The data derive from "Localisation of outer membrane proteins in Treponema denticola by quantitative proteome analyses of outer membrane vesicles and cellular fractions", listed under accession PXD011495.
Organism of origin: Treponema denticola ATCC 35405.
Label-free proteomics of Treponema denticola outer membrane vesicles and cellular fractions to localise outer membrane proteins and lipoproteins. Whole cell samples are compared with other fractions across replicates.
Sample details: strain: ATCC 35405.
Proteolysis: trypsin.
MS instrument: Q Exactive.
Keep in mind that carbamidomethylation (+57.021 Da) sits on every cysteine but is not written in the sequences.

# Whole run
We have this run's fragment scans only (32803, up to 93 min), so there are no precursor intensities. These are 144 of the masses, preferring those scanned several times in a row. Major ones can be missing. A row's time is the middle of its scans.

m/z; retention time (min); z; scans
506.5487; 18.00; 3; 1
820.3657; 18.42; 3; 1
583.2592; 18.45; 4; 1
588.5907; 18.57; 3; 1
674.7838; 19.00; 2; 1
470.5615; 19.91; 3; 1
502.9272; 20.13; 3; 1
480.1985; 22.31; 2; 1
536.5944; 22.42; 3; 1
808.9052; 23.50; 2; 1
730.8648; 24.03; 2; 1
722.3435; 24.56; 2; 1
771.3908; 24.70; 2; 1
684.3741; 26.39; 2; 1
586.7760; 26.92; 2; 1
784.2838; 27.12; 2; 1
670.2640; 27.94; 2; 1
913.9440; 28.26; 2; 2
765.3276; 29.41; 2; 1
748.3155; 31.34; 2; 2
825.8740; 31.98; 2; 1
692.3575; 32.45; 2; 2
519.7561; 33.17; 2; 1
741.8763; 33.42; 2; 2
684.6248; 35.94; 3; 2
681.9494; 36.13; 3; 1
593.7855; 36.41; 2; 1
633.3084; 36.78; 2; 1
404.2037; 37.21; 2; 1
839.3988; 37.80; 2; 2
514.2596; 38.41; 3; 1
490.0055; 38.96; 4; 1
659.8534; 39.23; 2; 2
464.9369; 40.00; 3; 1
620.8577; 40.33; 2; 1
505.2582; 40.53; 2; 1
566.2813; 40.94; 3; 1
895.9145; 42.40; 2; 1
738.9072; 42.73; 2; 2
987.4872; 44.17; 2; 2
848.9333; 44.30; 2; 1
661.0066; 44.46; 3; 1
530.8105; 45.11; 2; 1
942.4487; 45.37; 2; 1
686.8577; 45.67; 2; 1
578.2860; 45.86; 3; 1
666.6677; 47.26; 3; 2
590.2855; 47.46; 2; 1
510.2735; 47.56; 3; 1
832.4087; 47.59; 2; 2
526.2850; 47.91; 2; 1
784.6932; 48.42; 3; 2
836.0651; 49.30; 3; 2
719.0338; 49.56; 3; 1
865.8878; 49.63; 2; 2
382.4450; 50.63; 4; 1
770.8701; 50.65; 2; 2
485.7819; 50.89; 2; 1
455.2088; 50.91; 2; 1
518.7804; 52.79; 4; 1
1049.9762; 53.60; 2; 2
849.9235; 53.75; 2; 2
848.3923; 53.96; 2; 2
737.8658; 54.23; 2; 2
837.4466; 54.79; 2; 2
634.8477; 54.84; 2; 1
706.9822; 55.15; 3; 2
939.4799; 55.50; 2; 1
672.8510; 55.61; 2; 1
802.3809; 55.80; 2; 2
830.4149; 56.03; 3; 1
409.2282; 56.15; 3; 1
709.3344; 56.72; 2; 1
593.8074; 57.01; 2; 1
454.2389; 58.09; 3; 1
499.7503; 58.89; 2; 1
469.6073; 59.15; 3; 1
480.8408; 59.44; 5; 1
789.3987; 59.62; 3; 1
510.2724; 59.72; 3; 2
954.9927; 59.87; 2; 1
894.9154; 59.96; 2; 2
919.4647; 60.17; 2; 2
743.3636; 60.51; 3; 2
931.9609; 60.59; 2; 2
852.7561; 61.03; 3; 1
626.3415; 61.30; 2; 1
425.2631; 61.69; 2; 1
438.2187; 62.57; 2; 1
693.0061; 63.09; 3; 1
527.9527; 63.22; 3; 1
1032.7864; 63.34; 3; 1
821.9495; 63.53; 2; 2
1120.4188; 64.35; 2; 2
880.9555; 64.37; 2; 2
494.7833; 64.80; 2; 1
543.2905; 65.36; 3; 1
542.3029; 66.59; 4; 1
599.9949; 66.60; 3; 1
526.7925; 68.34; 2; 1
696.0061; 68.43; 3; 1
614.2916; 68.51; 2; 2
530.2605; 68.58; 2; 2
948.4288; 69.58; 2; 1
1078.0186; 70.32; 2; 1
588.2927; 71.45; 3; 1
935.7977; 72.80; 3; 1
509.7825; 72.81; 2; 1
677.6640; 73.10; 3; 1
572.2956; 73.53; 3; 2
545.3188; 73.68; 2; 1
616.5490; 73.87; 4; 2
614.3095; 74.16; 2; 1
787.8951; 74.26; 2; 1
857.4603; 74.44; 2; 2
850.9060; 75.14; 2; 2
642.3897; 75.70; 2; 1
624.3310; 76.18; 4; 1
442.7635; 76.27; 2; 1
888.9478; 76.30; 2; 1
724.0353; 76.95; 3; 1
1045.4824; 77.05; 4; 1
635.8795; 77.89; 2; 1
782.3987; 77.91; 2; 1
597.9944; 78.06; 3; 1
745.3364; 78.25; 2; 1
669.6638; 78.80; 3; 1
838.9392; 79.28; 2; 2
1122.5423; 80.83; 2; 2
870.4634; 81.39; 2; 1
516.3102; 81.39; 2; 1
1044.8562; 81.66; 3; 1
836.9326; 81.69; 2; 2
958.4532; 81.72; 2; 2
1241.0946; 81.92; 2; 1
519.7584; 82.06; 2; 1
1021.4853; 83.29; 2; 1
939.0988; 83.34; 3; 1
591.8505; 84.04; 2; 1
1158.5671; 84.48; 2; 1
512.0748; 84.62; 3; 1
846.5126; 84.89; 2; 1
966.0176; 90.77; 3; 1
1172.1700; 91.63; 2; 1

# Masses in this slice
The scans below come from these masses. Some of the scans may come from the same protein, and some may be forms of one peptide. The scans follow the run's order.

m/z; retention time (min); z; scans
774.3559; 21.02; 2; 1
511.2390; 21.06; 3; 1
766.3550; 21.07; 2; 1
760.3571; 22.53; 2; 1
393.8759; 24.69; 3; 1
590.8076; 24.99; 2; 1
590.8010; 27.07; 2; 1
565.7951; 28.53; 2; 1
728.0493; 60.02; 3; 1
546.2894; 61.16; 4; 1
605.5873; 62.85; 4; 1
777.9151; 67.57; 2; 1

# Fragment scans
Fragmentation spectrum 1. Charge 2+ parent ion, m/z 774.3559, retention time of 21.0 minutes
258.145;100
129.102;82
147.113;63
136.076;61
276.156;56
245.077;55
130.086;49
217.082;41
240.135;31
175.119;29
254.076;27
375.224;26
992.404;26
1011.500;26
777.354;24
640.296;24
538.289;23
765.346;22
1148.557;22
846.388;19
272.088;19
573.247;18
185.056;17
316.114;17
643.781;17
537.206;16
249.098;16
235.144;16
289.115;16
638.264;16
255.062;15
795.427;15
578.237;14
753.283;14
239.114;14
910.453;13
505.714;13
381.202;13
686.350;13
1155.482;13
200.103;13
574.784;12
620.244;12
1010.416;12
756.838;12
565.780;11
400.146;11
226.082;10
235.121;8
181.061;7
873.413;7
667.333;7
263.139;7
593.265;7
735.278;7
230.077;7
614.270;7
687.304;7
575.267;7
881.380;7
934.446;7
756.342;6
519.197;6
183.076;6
Interpreted peaks: 147.113 [y1] | 276.156 [y2] | 375.224 [y3] | 538.289 [y4] | 667.333 [y5] | 795.427 [y6] | 910.453 [y7] | 1011.500 [y8] | 1148.557 [y9] | 574.784 [y9 2+] | 272.088 [b2] | 400.146 [b3] | 537.206 [b4] | 753.283 [b6] | 881.380 [b7] | 1010.416 [b8] | 505.714 [b8 2+] | 129.102 [y1-H2O] | 130.086 [y1-NH3] | 258.145 [y2-H2O] | 565.780 [y9-H2O 2+] | 254.076 [b2-H2O] | 255.062 [b2-NH3] | 519.197 [b4-H2O] | 620.244 [b5-H2O] | 735.278 [b6-H2O] | 992.404 [b8-H2O] | 1155.482 [b9-H2O] | 578.237 [b9-H2O 2+] | 765.346 [parent-H2O 2+] | 217.082 [internal TD] | 235.144 [internal YV-CO] | 239.114 [internal HT] | 263.139 [internal YV] | 136.076 [immonium Y]
Best hit: (ac)-DNQHTDKEYVEK (confidence 0.85); another sequence or form (confidence 0.15)

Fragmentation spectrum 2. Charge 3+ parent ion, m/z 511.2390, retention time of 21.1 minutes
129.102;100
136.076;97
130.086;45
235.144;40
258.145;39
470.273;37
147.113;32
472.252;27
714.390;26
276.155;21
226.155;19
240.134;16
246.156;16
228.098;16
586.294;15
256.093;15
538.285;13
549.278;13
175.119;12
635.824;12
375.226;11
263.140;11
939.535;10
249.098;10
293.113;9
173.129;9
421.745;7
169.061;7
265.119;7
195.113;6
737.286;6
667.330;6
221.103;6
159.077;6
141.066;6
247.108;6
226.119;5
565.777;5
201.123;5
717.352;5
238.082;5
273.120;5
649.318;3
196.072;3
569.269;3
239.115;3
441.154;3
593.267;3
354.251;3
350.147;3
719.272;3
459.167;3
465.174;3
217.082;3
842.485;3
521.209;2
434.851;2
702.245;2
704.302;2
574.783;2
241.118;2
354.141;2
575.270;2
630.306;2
Relative to scan 1, the neutral mass is about 16.00 Da lighter. The peaks in common include that scan's y1, y2, y3, y4, y5 and y9 2+. Shifted by that mass: scan 1's b2 to 256.093, b4 to 521.209, b6 to 737.286.
Interpreted peaks: 147.113 [y1] | 276.155 [y2] | 375.226 [y3] | 538.285 [y4] | 667.330 [y5] | 574.783 [y9 2+] | 256.093 [b2] | 521.209 [b4] | 737.286 [b6] | 129.102 [y1-H2O] | 130.086 [y1-NH3] | 258.145 [y2-H2O] | 649.318 [y5-H2O] | 565.777 [y9-H2O 2+] | 630.306 [y10-NH3 2+] | 238.082 [b2-H2O] | 719.272 [b6-H2O] | 228.098 [a2] | 354.141 [internal HTD] | 136.076 [immonium Y]
Best hit: (+26)-DNQHTDKEYVEK (confidence 0.85); another sequence or form (confidence 0.15)

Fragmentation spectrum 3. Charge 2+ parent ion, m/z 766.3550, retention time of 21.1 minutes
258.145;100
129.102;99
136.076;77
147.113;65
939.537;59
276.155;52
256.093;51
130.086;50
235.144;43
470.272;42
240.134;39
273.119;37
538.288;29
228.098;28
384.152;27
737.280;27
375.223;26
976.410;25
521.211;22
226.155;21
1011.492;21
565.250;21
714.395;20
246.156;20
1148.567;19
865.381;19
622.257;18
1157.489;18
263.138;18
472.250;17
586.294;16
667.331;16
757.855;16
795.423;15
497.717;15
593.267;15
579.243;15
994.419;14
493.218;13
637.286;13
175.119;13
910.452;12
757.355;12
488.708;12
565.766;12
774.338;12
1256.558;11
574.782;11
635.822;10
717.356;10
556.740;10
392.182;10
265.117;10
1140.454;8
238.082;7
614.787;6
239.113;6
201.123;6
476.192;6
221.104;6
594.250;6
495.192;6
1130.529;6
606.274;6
The same neutral mass as scan 2, in a different charge state and at about the same time. Recurring here: that scan's b4, b6, y1, y2, y3, y4, y5 and y9 2+.
Interpreted peaks: 147.113 [y1] | 276.155 [y2] | 375.223 [y3] | 538.288 [y4] | 667.331 [y5] | 795.423 [y6] | 910.452 [y7] | 1011.492 [y8] | 1148.567 [y9] | 574.782 [y9 2+] | 256.093 [b2] | 384.152 [b3] | 521.211 [b4] | 622.257 [b5] | 737.280 [b6] | 865.381 [b7] | 994.419 [b8] | 497.717 [b8 2+] | 1157.489 [b9] | 579.243 [b9 2+] | 1256.558 [b10] | 129.102 [y1-H2O] | 130.086 [y1-NH3] | 258.145 [y2-H2O] | 238.082 [b2-H2O] | 976.410 [b8-H2O] | 488.708 [b8-H2O 2+] | 1140.454 [b9-NH3] | 228.098 [a2] | 493.218 [a4] | 757.355 [parent-H2O 2+] | 221.104 [internal HT-H2O] | 235.144 [internal YV-CO] | 239.113 [internal HT] | 263.138 [internal YV] | 392.182 [internal EYV] | 136.076 [immonium Y] | 757.855 [parent-H2O 2+ iso1]
Best hit: (+26)-DNQHTDKEYVEK (confidence 0.85); another sequence or form (confidence 0.15)

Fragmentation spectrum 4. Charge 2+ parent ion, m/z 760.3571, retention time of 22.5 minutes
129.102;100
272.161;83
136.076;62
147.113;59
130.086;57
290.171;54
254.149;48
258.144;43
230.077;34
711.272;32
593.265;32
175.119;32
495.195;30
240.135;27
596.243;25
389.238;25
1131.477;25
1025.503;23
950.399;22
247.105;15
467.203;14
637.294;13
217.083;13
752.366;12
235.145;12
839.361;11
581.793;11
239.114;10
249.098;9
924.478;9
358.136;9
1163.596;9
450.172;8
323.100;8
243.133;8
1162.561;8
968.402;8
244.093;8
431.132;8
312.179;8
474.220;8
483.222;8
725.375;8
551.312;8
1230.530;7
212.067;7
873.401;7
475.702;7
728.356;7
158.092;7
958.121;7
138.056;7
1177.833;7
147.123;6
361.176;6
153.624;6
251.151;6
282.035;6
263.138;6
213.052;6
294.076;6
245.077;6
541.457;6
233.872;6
Interpreted peaks: 147.113 [y1] | 290.171 [y2] | 389.238 [y3] | 924.478 [y7] | 1025.503 [y8] | 1162.561 [y9] | 581.793 [y9 2+] | 230.077 [b2] | 358.136 [b3] | 495.195 [b4] | 596.243 [b5] | 711.272 [b6] | 839.361 [b7] | 968.402 [b8] | 1131.477 [b9] | 1230.530 [b10] | 129.102 [y1-H2O] | 130.086 [y1-NH3] | 272.161 [y2-H2O] | 637.294 [y10-NH3 2+] | 212.067 [b2-H2O] | 213.052 [b2-NH3] | 950.399 [b8-H2O] | 475.702 [b8-H2O 2+] | 467.203 [a4] | 217.083 [internal TD] | 235.145 [internal YV-CO] | 239.114 [internal HT] | 240.135 [internal KE-H2O] | 243.133 [internal VE(me)] | 258.144 [internal KE] | 263.138 [internal YV] | 474.220 [internal TDKE] | 136.076 [immonium Y]
Best hit: DNQHTDKEYVE(me)K (confidence 0.90)

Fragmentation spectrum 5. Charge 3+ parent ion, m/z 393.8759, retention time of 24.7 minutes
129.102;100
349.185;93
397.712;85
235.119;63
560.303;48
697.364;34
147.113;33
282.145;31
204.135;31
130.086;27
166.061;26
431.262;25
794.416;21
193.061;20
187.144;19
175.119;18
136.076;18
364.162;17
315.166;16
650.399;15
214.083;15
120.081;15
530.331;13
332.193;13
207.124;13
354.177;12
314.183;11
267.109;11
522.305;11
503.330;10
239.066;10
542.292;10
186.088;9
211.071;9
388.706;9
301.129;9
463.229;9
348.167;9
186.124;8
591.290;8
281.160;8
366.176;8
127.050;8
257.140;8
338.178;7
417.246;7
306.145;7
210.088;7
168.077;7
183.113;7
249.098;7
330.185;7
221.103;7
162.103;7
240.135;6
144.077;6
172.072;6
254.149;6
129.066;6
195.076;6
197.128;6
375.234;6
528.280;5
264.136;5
Interpreted peaks: 147.113 [y1] | 204.135 [y2] | 332.193 [y3] | 431.262 [y4] | 560.303 [y5] | 697.364 [y6] | 349.185 [y6 2+] | 794.416 [y7] | 397.712 [y7 2+] | 172.072 [b2] | 129.102 [y1-H2O] | 130.086 [y1-NH3] | 186.124 [y2-H2O] | 314.183 [y3-H2O] | 315.166 [y3-NH3] | 542.292 [y5-H2O] | 388.706 [y7-H2O 2+] | 366.176 [b7-H2O 2+] | 144.077 [a2] | 186.088 [internal QG] | 207.124 [internal PH-CO] | 235.119 [internal PH] | 249.098 [internal HE-H2O] | 267.109 [internal HE] | 364.162 [internal PHE] | 463.229 [internal PHEV] | 591.290 [internal PHEVQ]
Best hit: NGTIPHEVQGK (confidence 0.99)

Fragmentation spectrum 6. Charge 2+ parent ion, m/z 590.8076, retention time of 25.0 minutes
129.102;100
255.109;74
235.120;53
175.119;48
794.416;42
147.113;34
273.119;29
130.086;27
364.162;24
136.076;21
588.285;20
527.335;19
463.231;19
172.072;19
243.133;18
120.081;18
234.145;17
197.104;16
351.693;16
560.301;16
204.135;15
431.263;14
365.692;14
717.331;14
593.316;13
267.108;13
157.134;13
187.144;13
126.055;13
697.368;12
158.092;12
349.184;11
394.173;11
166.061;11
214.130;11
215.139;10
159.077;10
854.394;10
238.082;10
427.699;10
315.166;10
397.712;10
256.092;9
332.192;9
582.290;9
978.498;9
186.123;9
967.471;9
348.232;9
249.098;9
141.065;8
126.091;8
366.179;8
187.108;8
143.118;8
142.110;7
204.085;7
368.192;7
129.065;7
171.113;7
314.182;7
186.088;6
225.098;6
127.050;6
Interpreted peaks: 147.113 [y1] | 204.135 [y2] | 332.192 [y3] | 431.263 [y4] | 560.301 [y5] | 697.368 [y6] | 349.184 [y6 2+] | 794.416 [y7] | 397.712 [y7 2+] | 172.072 [b2] | 273.119 [b3] | 129.102 [y1-H2O] | 130.086 [y1-NH3] | 186.123 [y2-H2O] | 187.108 [y2-NH3] | 314.182 [y3-H2O] | 315.166 [y3-NH3] | 255.109 [b3-H2O] | 256.092 [b3-NH3] | 368.192 [b4-H2O] | 366.179 [b7-H2O 2+] | 364.162 [internal PHE] | 463.231 [internal PHEV]
Best hit: NGTIPHEVQGK at M+1 (confidence 0.90)

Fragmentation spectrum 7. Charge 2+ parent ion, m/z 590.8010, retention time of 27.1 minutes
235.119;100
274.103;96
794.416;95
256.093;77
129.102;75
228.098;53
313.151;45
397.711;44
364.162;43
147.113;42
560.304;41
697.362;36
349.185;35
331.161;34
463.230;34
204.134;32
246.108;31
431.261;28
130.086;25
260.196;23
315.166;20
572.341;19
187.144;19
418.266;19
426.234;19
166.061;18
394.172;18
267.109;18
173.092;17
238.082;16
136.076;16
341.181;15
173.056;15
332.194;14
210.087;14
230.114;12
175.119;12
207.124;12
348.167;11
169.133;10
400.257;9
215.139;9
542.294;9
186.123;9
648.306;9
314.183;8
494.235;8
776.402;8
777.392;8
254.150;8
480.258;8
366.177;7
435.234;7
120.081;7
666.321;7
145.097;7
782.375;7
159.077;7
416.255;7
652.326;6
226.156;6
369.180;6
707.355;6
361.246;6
Relative to scan 5, the neutral mass is about 0.98 Da heavier. Shared peaks include that scan's y2, y3, y4, y5, y6, y6 2+, y7 and y7 2+. Moved by the same mass: that scan's b2 to 173.056.
Interpreted peaks: 147.113 [y1] | 204.134 [y2] | 332.194 [y3] | 431.261 [y4] | 560.304 [y5] | 697.362 [y6] | 349.185 [y6 2+] | 794.416 [y7] | 397.711 [y7 2+] | 173.056 [b2] | 274.103 [b3] | 129.102 [y1-H2O] | 130.086 [y1-NH3] | 186.123 [y2-H2O] | 314.183 [y3-H2O] | 315.166 [y3-NH3] | 542.294 [y5-H2O] | 776.402 [y7-H2O] | 777.392 [y7-NH3] | 256.093 [b3-H2O] | 369.180 [b4-H2O] | 246.108 [a3] | 159.077 [internal GT] | 187.144 [internal TI-CO] | 207.124 [internal PH-CO] | 215.139 [internal TI] | 235.119 [internal PH] | 267.109 [internal HE] | 348.167 [internal HEV-H2O] | 364.162 [internal PHE] | 366.177 [internal HEV] | 463.230 [internal PHEV] | 494.235 [internal HEVQ] | 648.306 [internal PHEVQG]
Best hit: N(deam)GTIPHEVQGK (confidence 0.99)

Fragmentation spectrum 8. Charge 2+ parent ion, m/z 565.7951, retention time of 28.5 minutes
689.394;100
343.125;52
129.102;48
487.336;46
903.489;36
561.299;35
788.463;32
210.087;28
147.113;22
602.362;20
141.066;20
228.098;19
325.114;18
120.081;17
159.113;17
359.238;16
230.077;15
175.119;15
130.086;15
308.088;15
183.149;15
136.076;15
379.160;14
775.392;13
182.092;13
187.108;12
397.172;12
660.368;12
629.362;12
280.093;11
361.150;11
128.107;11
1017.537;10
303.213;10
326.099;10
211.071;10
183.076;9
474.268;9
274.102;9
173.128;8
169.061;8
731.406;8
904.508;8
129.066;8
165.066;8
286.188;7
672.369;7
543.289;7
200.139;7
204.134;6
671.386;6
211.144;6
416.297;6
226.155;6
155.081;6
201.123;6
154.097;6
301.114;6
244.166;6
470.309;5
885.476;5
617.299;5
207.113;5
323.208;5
Interpreted peaks: 147.113 [y1] | 303.213 [y2] | 416.297 [y3] | 487.336 [y4] | 602.362 [y5] | 689.394 [y6] | 788.463 [y7] | 903.489 [y8] | 1017.537 [y9] | 228.098 [b2] | 343.125 [b3] | 129.102 [y1-H2O] | 130.086 [y1-NH3] | 286.188 [y2-NH3] | 470.309 [y4-NH3] | 671.386 [y6-H2O] | 672.369 [y6-NH3] | 885.476 [y8-H2O] | 210.087 [b2-H2O] | 211.071 [b2-NH3] | 325.114 [b3-H2O] | 326.099 [b3-NH3] | 159.113 [internal VS-CO] | 187.108 [internal VS] | 230.077 [internal ND] | 274.102 [internal SDA]
Best hit: (ac)-ANDVSDAIRK (confidence 0.80); another sequence or form (confidence 0.20)

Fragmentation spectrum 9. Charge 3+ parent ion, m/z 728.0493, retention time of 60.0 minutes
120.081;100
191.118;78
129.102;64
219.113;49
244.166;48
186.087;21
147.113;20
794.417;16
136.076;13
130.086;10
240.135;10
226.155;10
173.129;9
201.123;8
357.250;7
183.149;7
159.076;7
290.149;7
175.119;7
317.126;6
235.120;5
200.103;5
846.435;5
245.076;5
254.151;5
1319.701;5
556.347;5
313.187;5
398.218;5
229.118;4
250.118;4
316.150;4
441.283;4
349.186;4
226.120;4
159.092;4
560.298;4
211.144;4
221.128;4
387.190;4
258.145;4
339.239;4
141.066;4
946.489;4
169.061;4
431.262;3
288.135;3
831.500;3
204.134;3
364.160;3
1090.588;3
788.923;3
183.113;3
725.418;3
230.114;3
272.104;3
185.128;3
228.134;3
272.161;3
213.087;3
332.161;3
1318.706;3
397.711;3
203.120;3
Against scan 7, the neutral mass is about 1001.54 Da heavier. Shared peaks include that scan's y1, y2, y4, y5, y6 2+, y7 and y7 2+.
Interpreted peaks: 147.113 [y1] | 204.134 [y2] | 431.262 [y4] | 560.298 [y5] | 349.186 [y6 2+] | 794.417 [y7] | 397.711 [y7 2+] | 186.087 [b2] | 317.126 [b3] | 129.102 [y1-H2O] | 130.086 [y1-NH3] | 169.061 [b2-NH3] | 254.151 [internal GTI-H2O] | 272.161 [internal GTI] | 339.239 [internal PLK] | 364.160 [internal PHE] | 387.190 [internal N(deam)GTI] | 120.081 [immonium F]
Best hit: ANMVTFPLKN(deam)GTIPHEVQGK (confidence 0.70); another sequence or form (confidence 0.30)

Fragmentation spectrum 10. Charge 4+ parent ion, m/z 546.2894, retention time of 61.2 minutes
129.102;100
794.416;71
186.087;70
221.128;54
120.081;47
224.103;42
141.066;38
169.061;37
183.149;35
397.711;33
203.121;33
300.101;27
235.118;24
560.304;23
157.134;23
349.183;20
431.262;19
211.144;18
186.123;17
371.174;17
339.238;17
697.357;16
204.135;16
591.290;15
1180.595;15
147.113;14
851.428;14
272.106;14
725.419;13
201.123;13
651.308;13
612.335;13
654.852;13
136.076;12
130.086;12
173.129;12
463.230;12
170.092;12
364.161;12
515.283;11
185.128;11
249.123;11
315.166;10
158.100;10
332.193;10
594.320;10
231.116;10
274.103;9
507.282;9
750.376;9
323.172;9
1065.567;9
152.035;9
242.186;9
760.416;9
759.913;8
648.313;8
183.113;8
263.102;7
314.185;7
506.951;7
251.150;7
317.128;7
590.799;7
Relative to scan 7, the neutral mass is about 1001.54 Da heavier. The peaks in common include scan 7's y2, y3, y4, y5, y6, y6 2+, y7 and y7 2+.
Interpreted peaks: 147.113 [y1] | 204.135 [y2] | 332.193 [y3] | 431.262 [y4] | 560.304 [y5] | 697.357 [y6] | 349.183 [y6 2+] | 794.416 [y7] | 397.711 [y7 2+] | 1065.567 [y10] | 1180.595 [y11] | 590.799 [y11 2+] | 654.852 [y12 2+] | 759.913 [y14 2+] | 506.951 [y14 3+] | 186.087 [b2] | 317.128 [b3] | 129.102 [y1-H2O] | 130.086 [y1-NH3] | 186.123 [y2-H2O] | 315.166 [y3-NH3] | 169.061 [b2-NH3] | 300.101 [b3-NH3] | 173.129 [internal VT-CO] | 183.113 [internal VT-H2O] | 183.149 [internal PL-CO] | 201.123 [internal VT] | 203.121 [internal MV-CO] | 211.144 [internal PL] | 221.128 [internal TF-CO] | 231.116 [internal MV] | 235.118 [internal PH] | 242.186 [internal LK] | 249.123 [internal TF] | 274.103 [internal N(deam)GT] | 339.238 [internal PLK] | 364.161 [internal PHE] | 463.230 [internal PHEV] | 591.290 [internal PHEVQ] | 612.335 [internal PLKN(deam)GT] | 648.313 [internal PHEVQG] | 120.081 [immonium F] | 507.282 [y14 3+ iso1] | 760.416 [y14 2+ iso1]
Best hit: ANMVTFPLKN(deam)GTIPHEVQGK (confidence 0.98)

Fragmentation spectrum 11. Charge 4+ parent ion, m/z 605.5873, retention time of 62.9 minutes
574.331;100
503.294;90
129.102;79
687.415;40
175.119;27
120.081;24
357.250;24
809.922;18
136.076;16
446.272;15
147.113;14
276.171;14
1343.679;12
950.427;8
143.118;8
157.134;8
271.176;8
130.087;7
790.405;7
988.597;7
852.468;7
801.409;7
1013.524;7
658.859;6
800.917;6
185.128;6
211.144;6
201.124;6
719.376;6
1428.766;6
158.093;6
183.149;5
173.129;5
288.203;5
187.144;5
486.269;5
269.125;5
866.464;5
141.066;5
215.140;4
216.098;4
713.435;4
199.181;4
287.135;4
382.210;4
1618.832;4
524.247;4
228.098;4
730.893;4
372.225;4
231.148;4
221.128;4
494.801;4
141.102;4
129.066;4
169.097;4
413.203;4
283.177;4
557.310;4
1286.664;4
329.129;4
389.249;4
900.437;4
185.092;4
Interpreted peaks: 175.119 [y1] | 288.203 [y2] | 389.249 [y3] | 446.272 [y4] | 503.294 [y5] | 574.331 [y6] | 687.415 [y7] | 276.171 [b2] | 988.597 [b9] | 494.801 [b9 2+] | 658.859 [b12 2+] | 730.893 [b14 2+] | 1618.832 [b16] | 809.922 [b16 2+] | 866.464 [b17 2+] | 158.093 [y1-NH3] | 271.176 [y2-NH3] | 372.225 [y3-NH3] | 486.269 [y5-NH3] | 557.310 [y6-NH3] | 800.917 [b16-H2O 2+] | 801.409 [b16-NH3 2+] | 129.066 [internal AG] | 141.102 [internal PA-CO] | 157.134 [internal IA-CO] | 169.097 [internal PA] | 185.128 [internal IA] | 187.144 [internal TI-CO] | 215.140 [internal TI] | 216.098 [internal GTG] | 287.135 [internal AGGT] | 329.129 [internal PAC] | 120.081 [immonium F]
Best hit: FKGSSVLLRPACSGTGIIAGGTIR at M+1 (confidence 0.98)

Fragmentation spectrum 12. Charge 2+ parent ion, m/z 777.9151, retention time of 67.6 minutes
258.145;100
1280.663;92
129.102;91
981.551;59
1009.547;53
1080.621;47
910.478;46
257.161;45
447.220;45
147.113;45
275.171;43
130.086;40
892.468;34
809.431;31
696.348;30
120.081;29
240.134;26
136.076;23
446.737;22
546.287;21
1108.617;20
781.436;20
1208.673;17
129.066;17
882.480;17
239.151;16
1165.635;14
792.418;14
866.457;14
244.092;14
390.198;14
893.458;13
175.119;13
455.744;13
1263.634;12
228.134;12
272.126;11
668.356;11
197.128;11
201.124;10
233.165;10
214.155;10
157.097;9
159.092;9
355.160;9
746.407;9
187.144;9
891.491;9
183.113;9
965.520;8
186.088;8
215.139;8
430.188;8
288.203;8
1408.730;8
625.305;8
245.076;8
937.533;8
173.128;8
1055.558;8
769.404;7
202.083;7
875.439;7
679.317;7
Interpreted peaks: 147.113 [y1] | 275.171 [y2] | 390.198 [y3] | 447.220 [y4] | 546.287 [y5] | 746.407 [y7] | 625.305 [b5] | 696.348 [b6] | 809.431 [b7] | 910.478 [b8] | 455.744 [b8 2+] | 1009.547 [b9] | 1108.617 [b10] | 1165.635 [b11] | 1280.663 [b12] | 1408.730 [b13] | 129.102 [y1-H2O] | 130.086 [y1-NH3] | 257.161 [y2-H2O] | 258.145 [y2-NH3] | 679.317 [b6-NH3] | 892.468 [b8-H2O] | 893.458 [b8-NH3] | 446.737 [b8-H2O 2+] | 1263.634 [b12-NH3] | 668.356 [a6] | 781.436 [a7] | 882.480 [a8] | 981.551 [a9] | 1080.621 [a10] | 769.404 [parent-NH3 2+] | 157.097 [internal VG] | 173.128 [internal TV-CO] | 183.113 [internal TV-H2O] | 187.144 [internal LT-CO] | 197.128 [internal LT-H2O] | 201.124 [internal TV] | 215.139 [internal LT] | 244.092 [internal DQ] | 272.126 [internal VGD] | 120.081 [immonium F]
Best hit: RFSFSALTVVGDQK (confidence 0.99)

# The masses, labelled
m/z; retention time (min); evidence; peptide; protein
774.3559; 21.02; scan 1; (ac)-DNQHTDKEYVEK; rpsE
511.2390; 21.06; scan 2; (+26)-DNQHTDKEYVEK; rpsE
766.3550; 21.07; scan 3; (+26)-DNQHTDKEYVEK; rpsE
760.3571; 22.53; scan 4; DNQHTDKEYVE(me)K; rpsE
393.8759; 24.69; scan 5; NGTIPHEVQGK; rpsE
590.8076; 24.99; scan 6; NGTIPHEVQGK at M+1; rpsE
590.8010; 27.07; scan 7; N(deam)GTIPHEVQGK; rpsE
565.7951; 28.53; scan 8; (ac)-ANDVSDAIRK (uncertain); rpsE, if the peptide is right
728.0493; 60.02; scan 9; ANMVTFPLKN(deam)GTIPHEVQGK (uncertain); rpsE, if the peptide is right
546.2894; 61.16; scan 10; ANMVTFPLKN(deam)GTIPHEVQGK; rpsE
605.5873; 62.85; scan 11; FKGSSVLLRPACSGTGIIAGGTIR at M+1; rpsE
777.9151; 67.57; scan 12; RFSFSALTVVGDQK; rpsE

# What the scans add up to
- Scans 1, 2, 3, 4, 5, 6, 7, 10, 11 and 12: 5 peptides of Small ribosomal subunit protein uS5 (rpsE, Q73PL5). These scans cover residues 10-21, 37-50 and 76-119 of its 173 residues. Scans 8 and 9 may belong here too.